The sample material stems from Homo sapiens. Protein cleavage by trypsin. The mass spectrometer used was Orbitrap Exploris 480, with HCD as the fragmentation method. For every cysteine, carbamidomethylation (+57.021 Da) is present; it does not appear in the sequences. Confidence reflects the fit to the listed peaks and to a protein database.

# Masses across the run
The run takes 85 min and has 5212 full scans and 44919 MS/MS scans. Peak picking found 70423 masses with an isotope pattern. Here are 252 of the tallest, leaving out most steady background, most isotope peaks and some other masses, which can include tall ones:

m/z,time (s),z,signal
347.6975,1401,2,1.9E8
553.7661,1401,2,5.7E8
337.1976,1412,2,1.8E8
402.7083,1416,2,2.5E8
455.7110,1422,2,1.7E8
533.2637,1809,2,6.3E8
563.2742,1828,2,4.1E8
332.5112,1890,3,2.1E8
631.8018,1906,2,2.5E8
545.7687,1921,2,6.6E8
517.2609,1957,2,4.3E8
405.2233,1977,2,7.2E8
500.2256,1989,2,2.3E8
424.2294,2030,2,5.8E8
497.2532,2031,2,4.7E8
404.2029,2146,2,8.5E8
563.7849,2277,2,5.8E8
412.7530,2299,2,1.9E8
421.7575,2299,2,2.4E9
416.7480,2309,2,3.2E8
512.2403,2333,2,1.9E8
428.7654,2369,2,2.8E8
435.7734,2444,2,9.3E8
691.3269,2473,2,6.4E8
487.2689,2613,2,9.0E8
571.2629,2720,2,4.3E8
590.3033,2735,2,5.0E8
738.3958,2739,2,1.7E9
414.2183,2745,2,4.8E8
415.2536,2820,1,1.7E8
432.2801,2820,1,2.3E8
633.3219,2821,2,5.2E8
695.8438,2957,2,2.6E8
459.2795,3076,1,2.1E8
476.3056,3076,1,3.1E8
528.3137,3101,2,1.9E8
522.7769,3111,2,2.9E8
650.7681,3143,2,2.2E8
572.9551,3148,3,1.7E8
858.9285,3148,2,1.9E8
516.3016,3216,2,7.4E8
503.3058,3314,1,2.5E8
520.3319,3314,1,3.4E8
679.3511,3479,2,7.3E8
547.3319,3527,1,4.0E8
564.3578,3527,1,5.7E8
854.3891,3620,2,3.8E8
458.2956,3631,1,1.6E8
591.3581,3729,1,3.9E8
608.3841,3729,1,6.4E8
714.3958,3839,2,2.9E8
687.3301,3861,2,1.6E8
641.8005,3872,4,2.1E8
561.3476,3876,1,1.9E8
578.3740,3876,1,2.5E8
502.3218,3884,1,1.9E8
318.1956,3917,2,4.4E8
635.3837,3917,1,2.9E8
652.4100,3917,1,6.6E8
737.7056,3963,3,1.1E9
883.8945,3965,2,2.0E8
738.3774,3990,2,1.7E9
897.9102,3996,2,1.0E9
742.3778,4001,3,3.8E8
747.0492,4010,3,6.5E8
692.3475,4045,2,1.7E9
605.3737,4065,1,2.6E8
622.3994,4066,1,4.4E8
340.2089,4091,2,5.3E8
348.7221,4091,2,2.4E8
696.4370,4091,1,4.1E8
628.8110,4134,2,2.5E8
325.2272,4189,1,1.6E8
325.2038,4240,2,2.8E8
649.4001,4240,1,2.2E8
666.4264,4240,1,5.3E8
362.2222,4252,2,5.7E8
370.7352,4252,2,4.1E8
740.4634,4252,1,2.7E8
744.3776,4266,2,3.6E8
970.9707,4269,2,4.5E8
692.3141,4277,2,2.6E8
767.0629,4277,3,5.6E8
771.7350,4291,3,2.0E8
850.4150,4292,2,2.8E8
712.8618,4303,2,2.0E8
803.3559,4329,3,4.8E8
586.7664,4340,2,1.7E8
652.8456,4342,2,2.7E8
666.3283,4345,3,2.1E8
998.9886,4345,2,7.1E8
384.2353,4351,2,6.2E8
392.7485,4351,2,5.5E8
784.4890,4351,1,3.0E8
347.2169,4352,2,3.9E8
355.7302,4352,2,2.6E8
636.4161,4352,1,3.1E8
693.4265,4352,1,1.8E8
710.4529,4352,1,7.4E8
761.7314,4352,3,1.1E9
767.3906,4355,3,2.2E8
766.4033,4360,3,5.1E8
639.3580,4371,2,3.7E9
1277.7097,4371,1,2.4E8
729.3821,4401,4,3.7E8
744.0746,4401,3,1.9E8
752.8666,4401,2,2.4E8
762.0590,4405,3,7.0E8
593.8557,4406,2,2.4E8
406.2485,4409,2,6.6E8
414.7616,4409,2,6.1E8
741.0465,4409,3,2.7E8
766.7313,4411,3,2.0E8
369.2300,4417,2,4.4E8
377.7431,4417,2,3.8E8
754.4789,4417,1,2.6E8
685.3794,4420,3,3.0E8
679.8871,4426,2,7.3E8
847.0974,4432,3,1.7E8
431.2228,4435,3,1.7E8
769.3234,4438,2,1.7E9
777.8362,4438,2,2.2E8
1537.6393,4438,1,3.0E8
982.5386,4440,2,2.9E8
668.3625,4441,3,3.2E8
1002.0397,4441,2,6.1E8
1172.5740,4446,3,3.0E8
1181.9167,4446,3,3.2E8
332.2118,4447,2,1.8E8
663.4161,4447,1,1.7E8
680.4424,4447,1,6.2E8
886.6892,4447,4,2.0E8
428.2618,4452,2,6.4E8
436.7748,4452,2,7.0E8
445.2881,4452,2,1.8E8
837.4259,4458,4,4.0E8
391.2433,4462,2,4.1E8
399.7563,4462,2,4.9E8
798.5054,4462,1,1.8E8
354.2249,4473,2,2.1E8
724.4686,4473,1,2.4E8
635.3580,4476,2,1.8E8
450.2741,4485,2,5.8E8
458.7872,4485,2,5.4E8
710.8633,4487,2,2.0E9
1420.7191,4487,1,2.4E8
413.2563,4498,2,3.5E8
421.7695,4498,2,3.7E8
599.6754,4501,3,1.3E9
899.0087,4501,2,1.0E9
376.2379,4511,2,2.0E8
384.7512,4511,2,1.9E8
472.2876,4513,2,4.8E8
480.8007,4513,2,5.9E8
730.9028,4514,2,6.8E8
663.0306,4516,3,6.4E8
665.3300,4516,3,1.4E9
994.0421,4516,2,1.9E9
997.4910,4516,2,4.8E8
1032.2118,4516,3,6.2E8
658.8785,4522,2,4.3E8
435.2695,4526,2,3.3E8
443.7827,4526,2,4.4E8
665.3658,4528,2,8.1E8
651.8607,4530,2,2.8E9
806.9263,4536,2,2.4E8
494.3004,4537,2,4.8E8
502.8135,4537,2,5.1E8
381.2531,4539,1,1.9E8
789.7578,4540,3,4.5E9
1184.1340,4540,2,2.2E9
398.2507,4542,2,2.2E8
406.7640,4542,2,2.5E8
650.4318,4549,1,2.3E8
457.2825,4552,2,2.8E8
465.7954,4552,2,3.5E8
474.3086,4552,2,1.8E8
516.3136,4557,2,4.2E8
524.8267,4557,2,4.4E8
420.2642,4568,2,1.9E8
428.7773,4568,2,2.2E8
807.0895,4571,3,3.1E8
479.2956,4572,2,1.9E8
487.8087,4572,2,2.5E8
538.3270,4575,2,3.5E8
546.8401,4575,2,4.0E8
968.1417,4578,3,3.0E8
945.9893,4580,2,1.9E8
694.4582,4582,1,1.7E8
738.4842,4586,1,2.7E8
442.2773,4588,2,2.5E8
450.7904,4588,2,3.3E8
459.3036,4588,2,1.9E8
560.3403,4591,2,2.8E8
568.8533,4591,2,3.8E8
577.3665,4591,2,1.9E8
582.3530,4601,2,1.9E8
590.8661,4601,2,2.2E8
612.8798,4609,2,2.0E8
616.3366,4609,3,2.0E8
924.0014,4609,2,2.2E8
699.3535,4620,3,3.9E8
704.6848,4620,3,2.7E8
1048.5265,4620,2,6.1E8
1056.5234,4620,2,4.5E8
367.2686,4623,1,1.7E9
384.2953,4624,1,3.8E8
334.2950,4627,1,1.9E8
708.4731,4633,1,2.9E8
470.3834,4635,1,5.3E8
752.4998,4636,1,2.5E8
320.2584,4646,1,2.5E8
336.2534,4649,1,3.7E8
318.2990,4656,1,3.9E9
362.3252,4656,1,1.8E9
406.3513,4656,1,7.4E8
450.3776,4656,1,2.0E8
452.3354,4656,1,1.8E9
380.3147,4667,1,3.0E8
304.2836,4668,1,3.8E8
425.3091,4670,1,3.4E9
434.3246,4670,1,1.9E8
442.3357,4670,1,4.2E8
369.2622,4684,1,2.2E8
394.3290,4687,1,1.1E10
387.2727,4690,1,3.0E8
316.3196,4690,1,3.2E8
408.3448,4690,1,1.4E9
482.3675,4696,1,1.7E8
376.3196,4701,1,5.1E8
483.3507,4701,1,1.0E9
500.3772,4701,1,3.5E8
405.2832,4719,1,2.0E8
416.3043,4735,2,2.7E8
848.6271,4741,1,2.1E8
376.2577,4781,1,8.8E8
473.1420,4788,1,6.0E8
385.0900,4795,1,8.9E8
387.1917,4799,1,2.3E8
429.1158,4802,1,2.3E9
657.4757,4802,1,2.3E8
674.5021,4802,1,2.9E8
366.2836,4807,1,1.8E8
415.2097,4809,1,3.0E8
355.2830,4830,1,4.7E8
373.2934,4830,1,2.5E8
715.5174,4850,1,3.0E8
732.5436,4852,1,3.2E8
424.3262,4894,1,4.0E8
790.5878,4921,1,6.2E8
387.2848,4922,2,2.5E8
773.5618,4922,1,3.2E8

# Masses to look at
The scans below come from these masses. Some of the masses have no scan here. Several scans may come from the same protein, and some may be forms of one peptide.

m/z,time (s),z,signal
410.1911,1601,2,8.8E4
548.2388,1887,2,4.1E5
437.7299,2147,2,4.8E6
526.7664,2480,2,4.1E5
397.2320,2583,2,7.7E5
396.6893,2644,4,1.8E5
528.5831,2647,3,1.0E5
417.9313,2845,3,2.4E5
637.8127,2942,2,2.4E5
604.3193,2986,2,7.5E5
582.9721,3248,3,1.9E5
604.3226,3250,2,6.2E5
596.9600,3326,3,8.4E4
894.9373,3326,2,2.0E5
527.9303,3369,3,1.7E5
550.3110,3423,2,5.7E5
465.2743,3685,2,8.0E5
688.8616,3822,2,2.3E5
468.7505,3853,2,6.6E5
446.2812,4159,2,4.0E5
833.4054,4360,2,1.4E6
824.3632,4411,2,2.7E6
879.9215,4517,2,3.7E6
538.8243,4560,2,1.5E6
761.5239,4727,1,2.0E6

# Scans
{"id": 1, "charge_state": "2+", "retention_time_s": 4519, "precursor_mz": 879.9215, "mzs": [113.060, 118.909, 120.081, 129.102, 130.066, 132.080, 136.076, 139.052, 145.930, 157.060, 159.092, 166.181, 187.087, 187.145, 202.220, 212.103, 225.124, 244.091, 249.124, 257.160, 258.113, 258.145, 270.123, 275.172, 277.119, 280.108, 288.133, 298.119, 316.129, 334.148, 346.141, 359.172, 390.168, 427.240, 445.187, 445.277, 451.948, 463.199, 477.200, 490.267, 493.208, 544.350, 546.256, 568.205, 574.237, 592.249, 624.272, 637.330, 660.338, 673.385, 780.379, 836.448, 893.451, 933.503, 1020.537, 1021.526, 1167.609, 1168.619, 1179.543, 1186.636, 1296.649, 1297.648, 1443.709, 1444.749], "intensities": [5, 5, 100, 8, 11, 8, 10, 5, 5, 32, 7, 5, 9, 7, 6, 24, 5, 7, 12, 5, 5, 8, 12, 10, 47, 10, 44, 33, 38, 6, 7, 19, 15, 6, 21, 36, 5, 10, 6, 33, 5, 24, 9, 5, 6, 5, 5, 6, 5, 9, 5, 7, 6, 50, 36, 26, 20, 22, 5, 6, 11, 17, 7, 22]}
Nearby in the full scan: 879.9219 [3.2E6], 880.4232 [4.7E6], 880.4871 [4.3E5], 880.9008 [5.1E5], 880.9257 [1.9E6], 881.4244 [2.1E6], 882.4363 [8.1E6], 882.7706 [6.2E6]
Leading candidate: EWFEFSPYEVGLQK
Reliability: secure
Assigned peaks: 120.081 [Imm-F], 129.102 [y(1)-H2O], 136.076 [Imm-Y], 159.092 [Imm-W], 249.124 [internal-FE-CO], 257.160 [y(2)-H2O], 258.145 [y(2)-NH3], 275.172 [y(2)], 277.119 [internal-FE], 288.133 [a(2)], 298.119 [b(2)-H2O], 316.129 [b(2)], 390.168 [internal-PYE], 445.187 [b(3)-H2O], 445.277 [y(4)], 463.199 [b(3)], 477.200 [internal-SPYE], 544.350 [y(5)], 546.256 [internal-PYEVG], 574.237 [b(4)-H2O], 592.249 [b(4)], 673.385 [y(6)], 836.448 [y(7)], 933.503 [y(8)], 1020.537 [y(9)], 1167.609 [y(10)], 1168.619 [y(10) isotope], 1296.649 [y(11)], 1443.709 [y(12)]

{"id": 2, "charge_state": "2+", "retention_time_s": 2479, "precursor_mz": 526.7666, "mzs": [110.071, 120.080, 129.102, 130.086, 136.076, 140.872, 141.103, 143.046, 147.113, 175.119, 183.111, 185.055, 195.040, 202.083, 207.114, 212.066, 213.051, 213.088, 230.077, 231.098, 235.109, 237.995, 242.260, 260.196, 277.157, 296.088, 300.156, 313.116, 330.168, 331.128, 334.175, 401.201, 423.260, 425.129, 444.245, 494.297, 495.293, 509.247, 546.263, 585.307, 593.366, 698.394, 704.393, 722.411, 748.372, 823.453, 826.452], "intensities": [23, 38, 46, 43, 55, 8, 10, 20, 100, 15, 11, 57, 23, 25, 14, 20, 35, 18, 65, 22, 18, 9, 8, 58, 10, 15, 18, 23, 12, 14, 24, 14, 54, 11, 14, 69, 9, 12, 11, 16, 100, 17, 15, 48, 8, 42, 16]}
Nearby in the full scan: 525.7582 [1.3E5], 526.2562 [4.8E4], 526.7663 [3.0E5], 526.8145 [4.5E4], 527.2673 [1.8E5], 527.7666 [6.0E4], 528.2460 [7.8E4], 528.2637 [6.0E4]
Leading candidate: DNTEVAYLK
Reliability: secure
Assigned peaks: 129.102 [y(1)-H2O], 130.086 [y(1)-NH3], 136.076 [Imm-Y], 147.113 [y(1)], 202.083 [a(2)], 207.114 [internal-AY-CO], 212.066 [b(2)-H2O], 213.051 [b(2)-NH3], 213.088 [internal-TE-H2O], 230.077 [b(2)], 231.098 [internal-TE], 235.109 [internal-AY], 260.196 [y(2)], 277.157 [internal-YL], 300.156 [internal-EVA], 313.116 [b(3)-H2O], 330.168 [internal-TEV], 331.128 [b(3)], 334.175 [internal-VAY], 401.201 [internal-TEVA], 423.260 [y(3)], 494.297 [y(4)], 593.366 [y(5)], 704.393 [y(6)-H2O], 722.411 [y(6)], 823.453 [y(7)]

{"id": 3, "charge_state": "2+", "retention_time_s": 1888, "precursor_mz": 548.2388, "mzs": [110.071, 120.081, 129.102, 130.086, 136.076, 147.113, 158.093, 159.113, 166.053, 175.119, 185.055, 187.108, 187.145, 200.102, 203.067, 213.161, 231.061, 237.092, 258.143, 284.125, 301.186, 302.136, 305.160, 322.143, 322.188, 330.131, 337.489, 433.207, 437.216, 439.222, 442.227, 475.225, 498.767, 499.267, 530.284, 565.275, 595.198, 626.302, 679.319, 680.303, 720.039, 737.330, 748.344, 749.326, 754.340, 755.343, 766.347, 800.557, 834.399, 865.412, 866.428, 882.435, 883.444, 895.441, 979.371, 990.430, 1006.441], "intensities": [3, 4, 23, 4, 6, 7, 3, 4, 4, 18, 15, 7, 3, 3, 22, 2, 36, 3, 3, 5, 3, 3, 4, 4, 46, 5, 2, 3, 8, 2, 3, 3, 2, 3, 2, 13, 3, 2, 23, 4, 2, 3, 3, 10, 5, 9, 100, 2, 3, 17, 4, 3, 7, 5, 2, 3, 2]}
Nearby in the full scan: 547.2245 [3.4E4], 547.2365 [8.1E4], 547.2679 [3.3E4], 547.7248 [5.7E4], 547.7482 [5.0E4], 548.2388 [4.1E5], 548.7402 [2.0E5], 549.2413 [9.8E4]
Leading candidate: DDVSNQDFR
Reliability: secure
Assigned peaks: 120.081 [Imm-F], 158.093 [y(1)-NH3], 159.113 [internal-VS-CO], 175.119 [y(1)], 187.108 [internal-VS], 203.067 [a(2)], 231.061 [b(2)], 302.136 [a(3)], 305.160 [y(2)-NH3], 322.188 [y(2)], 330.131 [b(3)], 433.207 [y(7)++], 437.216 [y(3)], 565.275 [y(4)], 679.319 [y(5)], 748.344 [y(6)-H2O], 749.326 [y(6)-NH3], 766.347 [y(6)], 865.412 [y(7)]

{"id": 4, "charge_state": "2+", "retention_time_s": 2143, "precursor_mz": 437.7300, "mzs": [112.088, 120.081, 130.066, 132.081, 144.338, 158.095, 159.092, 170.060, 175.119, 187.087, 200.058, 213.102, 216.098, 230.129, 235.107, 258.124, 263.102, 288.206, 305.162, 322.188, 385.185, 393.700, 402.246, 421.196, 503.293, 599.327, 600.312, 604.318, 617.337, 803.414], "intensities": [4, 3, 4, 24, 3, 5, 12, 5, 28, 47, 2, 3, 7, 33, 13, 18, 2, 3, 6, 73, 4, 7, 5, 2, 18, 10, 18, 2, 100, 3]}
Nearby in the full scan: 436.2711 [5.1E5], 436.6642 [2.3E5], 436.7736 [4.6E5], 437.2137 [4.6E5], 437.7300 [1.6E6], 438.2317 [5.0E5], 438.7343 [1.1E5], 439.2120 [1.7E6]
Leading candidate: AWNTNLR
Reliability: secure
Assigned peaks: 112.088 [Imm-R-NH3], 158.095 [y(1)-NH3], 159.092 [Imm-W], 175.119 [y(1)], 216.098 [internal-NT], 230.129 [a(2)], 258.124 [b(2)], 288.206 [y(2)], 393.700 [y(6)-NH3++], 402.246 [y(3)], 503.293 [y(4)], 599.327 [y(5)-H2O], 600.312 [y(5)-NH3], 617.337 [y(5)], 803.414 [y(6)]

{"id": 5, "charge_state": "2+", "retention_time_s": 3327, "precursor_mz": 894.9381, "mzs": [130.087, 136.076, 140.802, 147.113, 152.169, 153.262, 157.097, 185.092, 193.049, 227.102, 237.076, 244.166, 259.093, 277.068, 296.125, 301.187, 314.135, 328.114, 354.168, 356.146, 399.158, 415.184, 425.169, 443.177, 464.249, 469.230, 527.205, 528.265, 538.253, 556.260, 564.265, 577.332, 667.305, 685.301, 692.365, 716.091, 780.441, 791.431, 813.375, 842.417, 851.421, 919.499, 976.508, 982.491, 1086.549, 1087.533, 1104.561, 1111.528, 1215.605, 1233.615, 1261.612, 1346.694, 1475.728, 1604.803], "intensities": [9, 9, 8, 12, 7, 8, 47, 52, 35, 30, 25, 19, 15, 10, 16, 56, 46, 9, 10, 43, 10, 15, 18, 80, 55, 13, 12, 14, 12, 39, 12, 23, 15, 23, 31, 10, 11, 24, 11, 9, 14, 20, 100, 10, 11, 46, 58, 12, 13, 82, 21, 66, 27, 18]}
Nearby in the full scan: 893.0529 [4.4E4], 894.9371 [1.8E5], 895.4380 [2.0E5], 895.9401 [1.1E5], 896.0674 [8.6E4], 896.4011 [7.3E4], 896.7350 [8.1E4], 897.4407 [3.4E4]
Leading candidate: SPEELEQGQVDIYGPK
Reliability: secure
Assigned peaks: 130.087 [y(1)-NH3], 136.076 [Imm-Y], 147.113 [y(1)], 157.097 [a(2)], 185.092 [b(2)], 227.102 [internal-PE], 244.166 [y(2)], 259.093 [internal-EE], 296.125 [b(3)-H2O], 301.187 [y(3)], 314.135 [b(3)], 356.146 [internal-PEE], 415.184 [a(4)], 425.169 [b(4)-H2O], 443.177 [b(4)], 464.249 [y(4)], 469.230 [internal-PEEL], 528.265 [a(5)], 538.253 [b(5)-H2O], 556.260 [b(5)], 577.332 [y(5)], 667.305 [b(6)-H2O], 685.301 [b(6)], 692.365 [y(6)], 791.431 [y(7)], 813.375 [b(7)], 842.417 [y(15)-H2O++], 851.421 [y(15)++], 919.499 [y(8)], 976.508 [y(9)], 1086.549 [y(10)-H2O], 1087.533 [y(10)-NH3], 1104.561 [y(10)], 1215.605 [y(11)-H2O], 1233.615 [y(11)], 1346.694 [y(12)], 1475.728 [y(13)], 1604.803 [y(14)]

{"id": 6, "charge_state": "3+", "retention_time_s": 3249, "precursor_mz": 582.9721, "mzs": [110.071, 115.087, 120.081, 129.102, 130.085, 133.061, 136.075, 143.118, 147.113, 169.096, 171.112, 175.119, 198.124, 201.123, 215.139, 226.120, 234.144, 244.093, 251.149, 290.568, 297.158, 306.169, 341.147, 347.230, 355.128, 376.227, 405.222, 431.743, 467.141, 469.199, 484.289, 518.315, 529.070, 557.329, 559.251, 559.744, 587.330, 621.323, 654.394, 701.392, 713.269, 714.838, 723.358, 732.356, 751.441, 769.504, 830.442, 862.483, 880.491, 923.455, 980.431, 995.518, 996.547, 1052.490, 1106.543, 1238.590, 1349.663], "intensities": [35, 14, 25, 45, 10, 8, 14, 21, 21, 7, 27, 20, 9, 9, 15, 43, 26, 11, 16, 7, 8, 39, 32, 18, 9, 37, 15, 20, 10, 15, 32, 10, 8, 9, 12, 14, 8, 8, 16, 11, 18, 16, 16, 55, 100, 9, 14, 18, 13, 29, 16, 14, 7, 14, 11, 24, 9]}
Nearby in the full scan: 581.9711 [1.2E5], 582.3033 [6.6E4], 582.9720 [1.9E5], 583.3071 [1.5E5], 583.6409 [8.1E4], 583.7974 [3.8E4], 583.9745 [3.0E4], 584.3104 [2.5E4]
Leading candidate: LGLPQDQDEPGLHLSK
Reliability: secure
Assigned peaks: 110.071 [Imm-H], 129.102 [y(1)-H2O], 130.085 [y(1)-NH3], 143.118 [a(2)], 147.113 [y(1)], 171.112 [b(2)], 198.124 [internal-PQ-CO], 201.123 [internal-LS], 226.120 [internal-PQ], 234.144 [y(2)], 244.093 [internal-QD], 251.149 [internal-LH], 341.147 [internal-PQD], 347.230 [y(3)], 376.227 [y(7)++], 405.222 [internal-PGLH], 431.743 [y(8)-H2O++], 484.289 [y(4)], 654.394 [y(6)], 713.269 [internal-PQDQDE], 723.358 [y(13)-H2O++], 732.356 [y(13)++], 751.441 [y(7)], 862.483 [y(8)-H2O], 880.491 [y(8)], 995.518 [y(9)], 1106.543 [y(10)-NH3], 1238.590 [y(11)]

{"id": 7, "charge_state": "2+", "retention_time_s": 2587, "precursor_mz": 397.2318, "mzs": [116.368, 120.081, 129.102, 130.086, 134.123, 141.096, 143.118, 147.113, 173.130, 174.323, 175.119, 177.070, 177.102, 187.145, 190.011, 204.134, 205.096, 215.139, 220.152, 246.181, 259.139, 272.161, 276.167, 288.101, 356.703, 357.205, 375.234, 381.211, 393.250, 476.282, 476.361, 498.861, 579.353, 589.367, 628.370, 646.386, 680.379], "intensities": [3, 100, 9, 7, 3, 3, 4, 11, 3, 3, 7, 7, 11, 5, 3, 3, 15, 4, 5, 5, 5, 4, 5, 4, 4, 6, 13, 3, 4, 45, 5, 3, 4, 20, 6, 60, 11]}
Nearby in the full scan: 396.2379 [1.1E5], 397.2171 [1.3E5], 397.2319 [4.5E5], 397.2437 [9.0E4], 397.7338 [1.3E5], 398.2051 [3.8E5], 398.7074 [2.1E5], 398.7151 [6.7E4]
Leading candidate: FGLTVTR
Reliability: secure
Assigned peaks: 120.081 [Imm-F], 175.119 [y(1)], 177.102 [a(2)], 187.145 [internal-LT-CO], 205.096 [b(2)], 215.139 [internal-LT], 259.139 [y(2)-NH3], 272.161 [internal-GLT], 276.167 [y(2)], 375.234 [y(3)], 476.282 [y(4)], 589.367 [y(5)], 628.370 [y(6)-H2O], 646.386 [y(6)]

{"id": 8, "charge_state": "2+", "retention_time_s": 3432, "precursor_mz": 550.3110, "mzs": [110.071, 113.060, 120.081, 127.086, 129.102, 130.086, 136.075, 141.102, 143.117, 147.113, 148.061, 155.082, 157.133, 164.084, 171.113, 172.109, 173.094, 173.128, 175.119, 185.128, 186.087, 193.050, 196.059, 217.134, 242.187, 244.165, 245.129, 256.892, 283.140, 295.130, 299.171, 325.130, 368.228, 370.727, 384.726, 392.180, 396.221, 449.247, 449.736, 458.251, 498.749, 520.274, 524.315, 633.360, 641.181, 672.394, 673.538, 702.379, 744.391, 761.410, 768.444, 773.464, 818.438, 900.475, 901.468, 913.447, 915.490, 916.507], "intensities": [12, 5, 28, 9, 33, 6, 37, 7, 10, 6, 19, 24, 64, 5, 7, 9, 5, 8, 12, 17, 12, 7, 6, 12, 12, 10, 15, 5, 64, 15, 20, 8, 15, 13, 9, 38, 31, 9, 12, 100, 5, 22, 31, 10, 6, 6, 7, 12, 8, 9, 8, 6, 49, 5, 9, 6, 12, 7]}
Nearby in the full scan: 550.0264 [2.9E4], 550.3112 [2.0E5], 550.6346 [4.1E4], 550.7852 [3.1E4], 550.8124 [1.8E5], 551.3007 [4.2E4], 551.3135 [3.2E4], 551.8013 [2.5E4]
Leading candidate: ALPGQLKPFE
Reliability: secure
Assigned peaks: 120.081 [Imm-F], 127.086 [internal-PG-CO], 148.061 [y(1)], 155.082 [internal-PG], 157.133 [a(2)], 185.128 [b(2)], 186.087 [internal-GQ], 217.134 [internal-PF-CO], 242.187 [internal-LK], 245.129 [internal-PF], 283.140 [internal-PGQ], 295.130 [y(2)], 299.171 [internal-GQL], 392.180 [y(3)], 396.221 [internal-LPGQ], 449.247 [b(5)-H2O], 449.736 [y(8)-NH3++], 458.251 [y(8)++], 520.274 [y(4)], 524.315 [internal-PGQLK], 633.360 [y(5)], 744.391 [y(6)-NH3], 761.410 [y(6)], 818.438 [y(7)], 915.490 [y(8)]

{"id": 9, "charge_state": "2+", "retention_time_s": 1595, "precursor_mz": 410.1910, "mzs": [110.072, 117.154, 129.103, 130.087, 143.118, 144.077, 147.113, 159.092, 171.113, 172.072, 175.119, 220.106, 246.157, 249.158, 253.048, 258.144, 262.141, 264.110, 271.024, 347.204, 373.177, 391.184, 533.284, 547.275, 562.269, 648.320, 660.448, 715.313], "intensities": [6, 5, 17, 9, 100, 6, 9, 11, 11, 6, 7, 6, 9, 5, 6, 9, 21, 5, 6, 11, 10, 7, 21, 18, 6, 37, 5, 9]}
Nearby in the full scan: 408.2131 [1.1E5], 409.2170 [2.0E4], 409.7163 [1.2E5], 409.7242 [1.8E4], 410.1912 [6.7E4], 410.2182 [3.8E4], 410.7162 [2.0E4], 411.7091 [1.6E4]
Leading candidate: NGDWTAR
Reliability: secure
Assigned peaks: 144.077 [a(2)], 159.092 [Imm-W], 172.072 [b(2)], 175.119 [y(1)], 246.157 [y(2)], 347.204 [y(3)], 533.284 [y(4)]

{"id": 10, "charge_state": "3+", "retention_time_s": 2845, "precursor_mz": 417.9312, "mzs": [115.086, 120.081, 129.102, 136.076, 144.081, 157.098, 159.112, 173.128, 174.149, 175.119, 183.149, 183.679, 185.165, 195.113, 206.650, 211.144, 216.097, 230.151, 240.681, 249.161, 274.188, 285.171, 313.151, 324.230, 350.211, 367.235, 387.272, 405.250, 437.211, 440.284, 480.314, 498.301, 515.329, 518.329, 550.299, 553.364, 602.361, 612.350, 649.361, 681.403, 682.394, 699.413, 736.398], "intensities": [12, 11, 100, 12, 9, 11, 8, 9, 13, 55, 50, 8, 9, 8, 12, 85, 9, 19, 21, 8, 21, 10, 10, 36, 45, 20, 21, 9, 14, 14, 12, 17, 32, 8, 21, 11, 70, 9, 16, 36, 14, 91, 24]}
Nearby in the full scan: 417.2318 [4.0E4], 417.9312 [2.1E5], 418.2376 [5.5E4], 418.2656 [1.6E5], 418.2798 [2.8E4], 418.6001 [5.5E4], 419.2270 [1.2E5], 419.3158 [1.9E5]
Leading candidate: TKPLLPSQLVR
Reliability: secure
Assigned peaks: 175.119 [y(1)], 183.149 [internal-PL-CO], 211.144 [internal-PL], 216.097 [internal-SQ], 230.151 [b(2)], 274.188 [y(2)], 313.151 [internal-PSQ], 324.230 [internal-PLL], 350.211 [y(6)++], 387.272 [y(3)], 440.284 [b(4)], 498.301 [y(4)-NH3], 515.329 [y(4)], 553.364 [b(5)], 602.361 [y(5)], 681.403 [y(6)-H2O], 682.394 [y(6)-NH3], 699.413 [y(6)]

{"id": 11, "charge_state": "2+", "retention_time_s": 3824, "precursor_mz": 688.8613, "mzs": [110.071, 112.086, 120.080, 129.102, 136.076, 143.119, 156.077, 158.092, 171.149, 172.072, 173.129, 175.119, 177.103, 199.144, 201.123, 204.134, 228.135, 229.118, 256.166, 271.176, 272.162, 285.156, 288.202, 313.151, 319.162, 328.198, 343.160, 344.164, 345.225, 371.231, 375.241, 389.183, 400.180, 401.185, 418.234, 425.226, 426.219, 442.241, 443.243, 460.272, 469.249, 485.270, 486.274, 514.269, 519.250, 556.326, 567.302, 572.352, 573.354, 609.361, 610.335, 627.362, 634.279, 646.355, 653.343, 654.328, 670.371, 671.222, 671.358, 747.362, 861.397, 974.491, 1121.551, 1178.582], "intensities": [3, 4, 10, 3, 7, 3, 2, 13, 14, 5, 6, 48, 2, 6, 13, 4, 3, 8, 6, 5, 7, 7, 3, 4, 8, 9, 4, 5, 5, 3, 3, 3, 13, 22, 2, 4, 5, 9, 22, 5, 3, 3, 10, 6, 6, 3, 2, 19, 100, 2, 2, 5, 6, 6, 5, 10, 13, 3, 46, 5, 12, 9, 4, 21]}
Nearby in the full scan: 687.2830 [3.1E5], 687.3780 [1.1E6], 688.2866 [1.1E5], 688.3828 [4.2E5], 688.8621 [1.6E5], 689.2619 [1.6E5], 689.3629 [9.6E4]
Leading candidate: VVGFLNIDESQR
Reliability: secure
Assigned peaks: 112.086 [Imm-R-NH3], 120.080 [Imm-F], 158.092 [y(1)-NH3], 171.149 [a(2)], 175.119 [y(1)], 199.144 [b(2)], 256.166 [b(3)], 343.160 [internal-NID], 519.250 [y(4)], 634.279 [y(5)], 747.362 [y(6)], 861.397 [y(7)], 974.491 [y(8)], 1121.551 [y(9)], 1178.582 [y(10)]

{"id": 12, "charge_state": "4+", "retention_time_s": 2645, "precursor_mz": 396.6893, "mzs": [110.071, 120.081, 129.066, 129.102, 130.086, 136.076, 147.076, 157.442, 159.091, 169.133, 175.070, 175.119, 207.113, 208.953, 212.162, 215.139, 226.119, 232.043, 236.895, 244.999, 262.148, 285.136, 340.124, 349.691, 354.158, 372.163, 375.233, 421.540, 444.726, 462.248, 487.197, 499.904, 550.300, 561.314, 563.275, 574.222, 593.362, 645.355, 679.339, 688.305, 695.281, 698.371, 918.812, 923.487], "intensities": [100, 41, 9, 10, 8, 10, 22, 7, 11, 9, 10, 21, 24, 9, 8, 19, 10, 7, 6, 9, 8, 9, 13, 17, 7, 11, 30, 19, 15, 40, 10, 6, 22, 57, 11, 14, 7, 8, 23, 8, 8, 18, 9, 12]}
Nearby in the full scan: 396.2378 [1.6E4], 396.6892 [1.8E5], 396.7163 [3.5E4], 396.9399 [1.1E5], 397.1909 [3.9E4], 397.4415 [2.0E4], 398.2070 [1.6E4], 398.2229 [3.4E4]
Leading candidate: SSFHSDPQHWLSR
Reliability: secure
Assigned peaks: 110.071 [Imm-H], 120.081 [Imm-F], 147.076 [a(2)], 159.091 [Imm-W], 175.070 [b(2)], 175.119 [y(1)], 226.119 [internal-PQ], 262.148 [y(2)], 285.136 [internal-FH], 340.124 [internal-HSD], 349.691 [y(5)++], 375.233 [y(3)], 421.540 [y(10)+++], 462.248 [y(7)++], 487.197 [internal-FHSD], 561.314 [y(4)], 563.275 [y(9)++], 698.371 [y(5)], 923.487 [y(7)]

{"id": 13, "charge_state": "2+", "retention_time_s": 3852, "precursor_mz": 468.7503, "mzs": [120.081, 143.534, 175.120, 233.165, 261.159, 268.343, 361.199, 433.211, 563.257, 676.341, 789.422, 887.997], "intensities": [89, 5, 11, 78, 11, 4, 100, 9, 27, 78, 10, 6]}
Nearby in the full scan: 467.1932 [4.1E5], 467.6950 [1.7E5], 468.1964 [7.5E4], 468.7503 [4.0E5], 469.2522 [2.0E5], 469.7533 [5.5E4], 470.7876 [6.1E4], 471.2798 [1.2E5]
Leading candidate: FIISDWR
Reliability: secure
Assigned peaks: 120.081 [Imm-F], 175.120 [y(1)], 233.165 [a(2)], 261.159 [b(2)], 361.199 [y(2)], 563.257 [y(4)], 676.341 [y(5)], 789.422 [y(6)]

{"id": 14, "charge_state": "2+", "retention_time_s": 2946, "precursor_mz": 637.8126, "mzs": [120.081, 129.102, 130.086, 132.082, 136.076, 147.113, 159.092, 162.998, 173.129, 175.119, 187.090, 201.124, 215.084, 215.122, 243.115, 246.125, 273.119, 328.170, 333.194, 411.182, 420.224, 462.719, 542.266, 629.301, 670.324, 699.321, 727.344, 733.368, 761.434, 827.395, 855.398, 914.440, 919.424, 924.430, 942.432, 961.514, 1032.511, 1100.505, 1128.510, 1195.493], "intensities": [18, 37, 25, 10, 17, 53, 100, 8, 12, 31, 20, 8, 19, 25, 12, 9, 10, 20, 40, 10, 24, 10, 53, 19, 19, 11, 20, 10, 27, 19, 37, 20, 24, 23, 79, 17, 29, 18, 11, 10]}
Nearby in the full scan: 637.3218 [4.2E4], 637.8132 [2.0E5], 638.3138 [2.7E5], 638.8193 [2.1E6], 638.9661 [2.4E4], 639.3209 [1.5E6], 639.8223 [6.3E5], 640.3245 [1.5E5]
Leading candidate: unidentified

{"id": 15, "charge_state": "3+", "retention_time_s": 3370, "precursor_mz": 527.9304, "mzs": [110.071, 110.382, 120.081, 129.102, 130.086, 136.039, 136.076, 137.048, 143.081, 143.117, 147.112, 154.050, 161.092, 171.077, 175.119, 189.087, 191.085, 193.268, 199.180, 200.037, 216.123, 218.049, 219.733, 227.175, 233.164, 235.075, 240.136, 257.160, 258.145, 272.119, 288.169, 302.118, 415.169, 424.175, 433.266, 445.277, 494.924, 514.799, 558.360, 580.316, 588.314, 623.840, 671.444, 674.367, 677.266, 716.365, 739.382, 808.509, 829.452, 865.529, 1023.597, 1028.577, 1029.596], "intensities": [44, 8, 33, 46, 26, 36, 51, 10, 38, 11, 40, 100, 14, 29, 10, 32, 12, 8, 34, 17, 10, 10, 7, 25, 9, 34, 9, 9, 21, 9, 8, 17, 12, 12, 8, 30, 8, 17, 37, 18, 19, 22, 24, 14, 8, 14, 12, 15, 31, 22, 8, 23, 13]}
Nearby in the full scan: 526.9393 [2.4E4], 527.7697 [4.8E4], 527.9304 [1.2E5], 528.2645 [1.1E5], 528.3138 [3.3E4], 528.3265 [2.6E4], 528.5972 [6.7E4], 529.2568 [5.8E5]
Leading candidate: SM[Oxidation]TSMYGHLLGLQK
Reliability: secure
Assigned peaks: 110.071 [Imm-H], 129.102 [y(1)-H2O], 130.086 [y(1)-NH3], 136.076 [Imm-Y], 147.112 [y(1)], 171.077 [b(2)-CH4SO], 235.075 [b(2)], 257.160 [y(2)-H2O], 258.145 [y(2)-NH3], 433.266 [y(8)++], 445.277 [y(4)], 514.799 [y(9)++], 558.360 [y(5)], 580.316 [y(10)++], 623.840 [y(11)++], 671.444 [y(6)], 674.367 [y(12)++], 808.509 [y(7)], 865.529 [y(8)], 1028.577 [y(9)]

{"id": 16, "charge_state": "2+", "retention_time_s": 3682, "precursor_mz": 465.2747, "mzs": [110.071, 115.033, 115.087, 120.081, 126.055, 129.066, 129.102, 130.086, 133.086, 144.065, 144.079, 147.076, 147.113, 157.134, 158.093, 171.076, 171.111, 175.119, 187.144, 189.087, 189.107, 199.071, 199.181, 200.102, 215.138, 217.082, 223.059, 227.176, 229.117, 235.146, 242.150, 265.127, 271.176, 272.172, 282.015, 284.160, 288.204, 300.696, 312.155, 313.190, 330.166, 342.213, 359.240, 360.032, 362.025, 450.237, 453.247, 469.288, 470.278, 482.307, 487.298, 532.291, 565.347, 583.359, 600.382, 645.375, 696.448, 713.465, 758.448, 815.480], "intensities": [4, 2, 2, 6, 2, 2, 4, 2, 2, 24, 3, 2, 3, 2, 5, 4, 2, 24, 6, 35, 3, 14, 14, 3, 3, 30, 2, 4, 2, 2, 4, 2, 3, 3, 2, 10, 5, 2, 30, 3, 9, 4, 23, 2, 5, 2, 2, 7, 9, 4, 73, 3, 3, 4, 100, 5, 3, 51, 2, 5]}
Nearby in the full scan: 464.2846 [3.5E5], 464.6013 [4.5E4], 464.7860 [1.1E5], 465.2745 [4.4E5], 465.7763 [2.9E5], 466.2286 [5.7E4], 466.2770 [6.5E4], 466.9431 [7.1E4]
Leading candidate: DTLLQALR
Reliability: secure
Assigned peaks: 158.093 [y(1)-NH3], 175.119 [y(1)], 187.144 [internal-TL-CO], 189.087 [a(2)], 199.071 [b(2)-H2O], 199.181 [internal-LL-CO], 200.102 [internal-QA], 215.138 [internal-TL], 217.082 [b(2)], 227.176 [internal-LL], 242.150 [internal-LQ], 271.176 [y(2)-NH3], 288.204 [y(2)], 300.696 [y(5)++], 312.155 [b(3)-H2O], 330.166 [b(3)], 342.213 [y(3)-NH3], 359.240 [y(3)], 469.288 [y(4)-H2O], 487.298 [y(4)], 583.359 [y(5)-NH3], 600.382 [y(5)], 713.465 [y(6)]

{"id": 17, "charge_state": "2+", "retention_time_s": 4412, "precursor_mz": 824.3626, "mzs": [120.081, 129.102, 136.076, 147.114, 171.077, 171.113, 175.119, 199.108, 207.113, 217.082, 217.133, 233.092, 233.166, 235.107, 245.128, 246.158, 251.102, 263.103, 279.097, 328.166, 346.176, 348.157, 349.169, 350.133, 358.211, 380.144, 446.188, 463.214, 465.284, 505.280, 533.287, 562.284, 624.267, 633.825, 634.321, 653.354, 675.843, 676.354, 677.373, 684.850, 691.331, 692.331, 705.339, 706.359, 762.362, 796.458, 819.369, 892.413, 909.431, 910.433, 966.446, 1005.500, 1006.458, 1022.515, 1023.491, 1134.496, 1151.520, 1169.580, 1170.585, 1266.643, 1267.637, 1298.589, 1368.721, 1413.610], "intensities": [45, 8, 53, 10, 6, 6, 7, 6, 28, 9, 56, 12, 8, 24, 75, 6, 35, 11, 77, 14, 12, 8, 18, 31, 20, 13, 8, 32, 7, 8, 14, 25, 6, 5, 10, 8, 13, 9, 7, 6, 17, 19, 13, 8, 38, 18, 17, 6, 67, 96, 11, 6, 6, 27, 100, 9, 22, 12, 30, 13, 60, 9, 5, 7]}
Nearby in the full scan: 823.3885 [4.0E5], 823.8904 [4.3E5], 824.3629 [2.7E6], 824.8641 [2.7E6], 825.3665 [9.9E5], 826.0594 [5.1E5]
Compared with scan 9, this peptide measures about 828.34 Da heavier. Shared peaks include scan 9's y(1), y(2) and y(4).
Leading candidate: SFDFQGFNGDWTAR
Reliability: secure
Assigned peaks: 120.081 [Imm-F], 175.119 [y(1)], 207.113 [a(2)], 235.107 [b(2)], 246.158 [y(2)], 350.133 [b(3)], 533.287 [y(4)], 705.339 [y(6)], 819.369 [y(7)], 966.446 [y(8)], 1134.496 [y(10)-NH3], 1151.520 [y(10)], 1298.589 [y(11)], 1413.610 [y(12)]

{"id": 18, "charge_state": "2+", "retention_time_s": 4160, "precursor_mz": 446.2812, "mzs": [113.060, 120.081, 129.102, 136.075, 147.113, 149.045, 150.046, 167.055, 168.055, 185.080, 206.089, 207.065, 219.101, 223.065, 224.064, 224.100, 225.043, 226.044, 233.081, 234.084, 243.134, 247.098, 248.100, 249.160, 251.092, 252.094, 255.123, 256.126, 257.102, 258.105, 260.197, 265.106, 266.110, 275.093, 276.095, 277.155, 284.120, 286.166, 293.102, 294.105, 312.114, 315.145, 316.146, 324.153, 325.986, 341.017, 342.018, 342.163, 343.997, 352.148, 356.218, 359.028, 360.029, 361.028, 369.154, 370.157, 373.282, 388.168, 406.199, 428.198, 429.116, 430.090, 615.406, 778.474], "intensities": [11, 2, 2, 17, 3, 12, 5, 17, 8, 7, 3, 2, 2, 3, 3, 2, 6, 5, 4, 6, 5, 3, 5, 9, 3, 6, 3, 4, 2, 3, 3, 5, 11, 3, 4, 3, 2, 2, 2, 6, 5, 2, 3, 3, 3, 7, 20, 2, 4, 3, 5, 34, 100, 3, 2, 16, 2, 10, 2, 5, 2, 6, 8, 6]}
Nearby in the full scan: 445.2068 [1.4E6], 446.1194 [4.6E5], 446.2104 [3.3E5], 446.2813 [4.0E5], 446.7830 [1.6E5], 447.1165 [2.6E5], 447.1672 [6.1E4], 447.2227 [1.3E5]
Leading candidate: LYLELLK
Reliability: uncertain
Assigned peaks: 129.102 [y(1)-H2O], 136.075 [Imm-Y], 147.113 [y(1)], 249.160 [a(2)], 260.197 [y(2)], 277.155 [b(2)], 373.282 [y(3)], 615.406 [y(5)], 778.474 [y(6)]

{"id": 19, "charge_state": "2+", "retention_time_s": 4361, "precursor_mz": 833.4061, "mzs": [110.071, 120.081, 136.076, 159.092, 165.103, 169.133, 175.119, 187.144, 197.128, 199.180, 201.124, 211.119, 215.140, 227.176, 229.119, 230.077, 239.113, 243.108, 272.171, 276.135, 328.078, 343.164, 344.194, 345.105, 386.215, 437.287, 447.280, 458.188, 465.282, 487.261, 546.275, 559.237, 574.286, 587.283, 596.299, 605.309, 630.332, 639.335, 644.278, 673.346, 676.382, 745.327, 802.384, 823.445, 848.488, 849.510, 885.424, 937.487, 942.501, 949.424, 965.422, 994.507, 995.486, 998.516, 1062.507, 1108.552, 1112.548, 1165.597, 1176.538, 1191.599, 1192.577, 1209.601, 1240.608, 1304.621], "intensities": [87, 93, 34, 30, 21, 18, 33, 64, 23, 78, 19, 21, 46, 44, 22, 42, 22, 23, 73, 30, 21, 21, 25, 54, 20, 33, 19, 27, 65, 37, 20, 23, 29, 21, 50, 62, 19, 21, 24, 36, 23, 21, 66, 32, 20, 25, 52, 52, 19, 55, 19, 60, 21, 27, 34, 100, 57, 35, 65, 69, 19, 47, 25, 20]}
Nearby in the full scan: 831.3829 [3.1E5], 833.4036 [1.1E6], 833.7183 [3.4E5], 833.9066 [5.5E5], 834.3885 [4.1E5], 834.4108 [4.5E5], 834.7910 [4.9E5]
Leading candidate: LTFQNLM[Oxidation]EWTNPR
Reliability: secure
Assigned peaks: 120.081 [Imm-F], 159.092 [Imm-W], 175.119 [y(1)], 187.144 [a(2)], 197.128 [b(2)-H2O], 215.140 [b(2)], 272.171 [y(2)], 344.194 [b(3)-H2O], 386.215 [y(3)], 487.261 [y(4)], 587.283 [b(5)-NH3], 673.346 [y(5)], 802.384 [y(6)], 885.424 [y(7)-CH4SO], 949.424 [y(7)], 1062.507 [y(8)], 1112.548 [y(9)-CH4SO], 1176.538 [y(9)], 1240.608 [y(10)-CH4SO], 1304.621 [y(10)]
Likely interfering peptide: IITHPNFNGNTLDNDIM[Oxidation]LIKLSSPATLNSR, charge 4, m/z 832.19; its peaks: 227.176 [b(2)], 465.282 [b(4)], 676.382 [b(6)], 823.445 [b(7)], 937.487 [b(8)], 994.507 [b(9)], 1108.552 [b(10)], 1209.601 [b(11)]

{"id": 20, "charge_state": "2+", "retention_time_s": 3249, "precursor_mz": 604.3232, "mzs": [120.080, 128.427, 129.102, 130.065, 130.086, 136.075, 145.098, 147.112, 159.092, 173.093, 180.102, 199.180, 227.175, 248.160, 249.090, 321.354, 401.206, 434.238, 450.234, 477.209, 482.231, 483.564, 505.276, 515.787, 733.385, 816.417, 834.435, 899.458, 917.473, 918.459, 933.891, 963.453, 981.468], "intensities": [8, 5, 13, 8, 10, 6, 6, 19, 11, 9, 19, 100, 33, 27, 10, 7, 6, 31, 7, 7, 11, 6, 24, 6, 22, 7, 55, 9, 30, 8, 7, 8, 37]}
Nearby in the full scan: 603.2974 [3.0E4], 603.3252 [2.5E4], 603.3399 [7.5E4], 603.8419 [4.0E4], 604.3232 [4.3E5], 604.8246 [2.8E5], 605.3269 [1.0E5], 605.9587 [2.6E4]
Leading candidate: LLM[Oxidation]TEVAWTK
Reliability: secure
Assigned peaks: 129.102 [y(1)-H2O], 130.086 [y(1)-NH3], 147.112 [y(1)], 159.092 [Imm-W], 199.180 [a(2)], 227.175 [b(2)], 248.160 [y(2)], 249.090 [internal-M[Oxidation]T], 434.238 [y(3)], 482.231 [y(8)-H2O++], 505.276 [y(4)], 733.385 [y(6)], 816.417 [y(7)-H2O], 834.435 [y(7)], 917.473 [y(8)-CH4SO], 963.453 [y(8)-H2O], 981.468 [y(8)]

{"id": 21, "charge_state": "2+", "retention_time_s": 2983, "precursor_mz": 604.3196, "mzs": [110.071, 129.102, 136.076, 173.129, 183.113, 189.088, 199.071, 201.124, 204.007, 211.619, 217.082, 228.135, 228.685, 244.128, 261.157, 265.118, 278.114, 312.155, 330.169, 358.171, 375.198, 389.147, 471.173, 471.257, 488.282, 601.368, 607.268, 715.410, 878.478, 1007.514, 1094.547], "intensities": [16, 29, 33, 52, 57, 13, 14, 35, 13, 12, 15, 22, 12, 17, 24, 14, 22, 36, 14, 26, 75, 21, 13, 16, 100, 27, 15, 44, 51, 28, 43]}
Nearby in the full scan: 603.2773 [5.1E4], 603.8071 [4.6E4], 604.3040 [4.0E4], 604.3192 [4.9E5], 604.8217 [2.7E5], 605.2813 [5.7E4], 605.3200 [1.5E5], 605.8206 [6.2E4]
Leading candidate: LSEYNILNNK
Reliability: secure
Assigned peaks: 129.102 [y(1)-H2O], 136.076 [Imm-Y], 173.129 [a(2)], 183.113 [b(2)-H2O], 189.088 [internal-SE-CO], 199.071 [internal-SE-H2O], 201.124 [b(2)], 217.082 [internal-SE], 228.135 [internal-NI], 244.128 [y(2)-NH3], 261.157 [y(2)], 278.114 [internal-YN], 312.155 [b(3)-H2O], 330.169 [b(3)], 358.171 [y(3)-NH3], 375.198 [y(3)], 471.257 [y(4)-NH3], 488.282 [y(4)], 601.368 [y(5)], 607.268 [b(5)], 715.410 [y(6)], 878.478 [y(7)], 1007.514 [y(8)], 1094.547 [y(9)]

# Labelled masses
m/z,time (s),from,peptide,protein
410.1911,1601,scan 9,NGDWTAR,RHCG
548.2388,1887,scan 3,DDVSNQDFR,PLA2G4E
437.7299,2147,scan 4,AWNTNLR,RHCG
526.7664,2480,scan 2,DNTEVAYLK,IDE
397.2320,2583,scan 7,FGLTVTR,RHCG
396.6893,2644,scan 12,SSFHSDPQHWLSR,SARG
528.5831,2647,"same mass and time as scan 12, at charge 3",SSFHSDPQHWLSR,SARG
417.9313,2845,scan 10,TKPLLPSQLVR,IDE
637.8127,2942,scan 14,not assigned,-
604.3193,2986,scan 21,LSEYNILNNK,PLA2G4E
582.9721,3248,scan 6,LGLPQDQDEPGLHLSK,SARG
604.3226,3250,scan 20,LLM[Oxidation]TEVAWTK,IDE
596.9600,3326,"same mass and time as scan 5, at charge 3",SPEELEQGQVDIYGPK,PLA2G4E
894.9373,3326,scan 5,SPEELEQGQVDIYGPK,PLA2G4E
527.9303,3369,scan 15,SM[Oxidation]TSMYGHLLGLQK,PLA2G4E
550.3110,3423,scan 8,ALPGQLKPFE,GSTP1
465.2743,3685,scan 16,DTLLQALR,PLA2G4E
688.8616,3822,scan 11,VVGFLNIDESQR,ARHGAP1
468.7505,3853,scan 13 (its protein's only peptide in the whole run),FIISDWR,FAM83A (rests on one peptide)
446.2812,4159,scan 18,LYLELLK (uncertain),"IDE, if the peptide is right"
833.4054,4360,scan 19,LTFQNLM[Oxidation]EWTNPR,SERPINB7
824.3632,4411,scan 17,SFDFQGFNGDWTAR,RHCG
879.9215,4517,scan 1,EWFEFSPYEVGLQK,PLA2G4E
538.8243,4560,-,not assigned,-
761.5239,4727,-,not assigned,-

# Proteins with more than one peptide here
- Scans 1, 3, 5, 15, 16 and 21: 6 peptides of Cytosolic phospholipase A2 epsilon (PLA2G4E, Q3MJ16). These scans cover residues 385-398, 520-542, 800-815 and 836-853 of its 868 residues.
- Scans 2, 10 and 20: 3 peptides of Insulin-degrading enzyme (IDE, P14735). These scans cover residues 688-697, 755-765 and 921-929 of its 1019 residues. Scan 18 may belong here too.
- Scans 4, 7, 9 and 17: 4 peptides of Ammonium transporter Rh type C (RHCG, Q9UBD6). These scans cover residues 2-8, 191-197 and 375-388 of its 479 residues.
- Scans 6 and 12: 2 peptides of Specifically androgen-regulated gene protein (SARG, Q9BW04). These scans cover residues 312-324 and 354-369 of its 601 residues.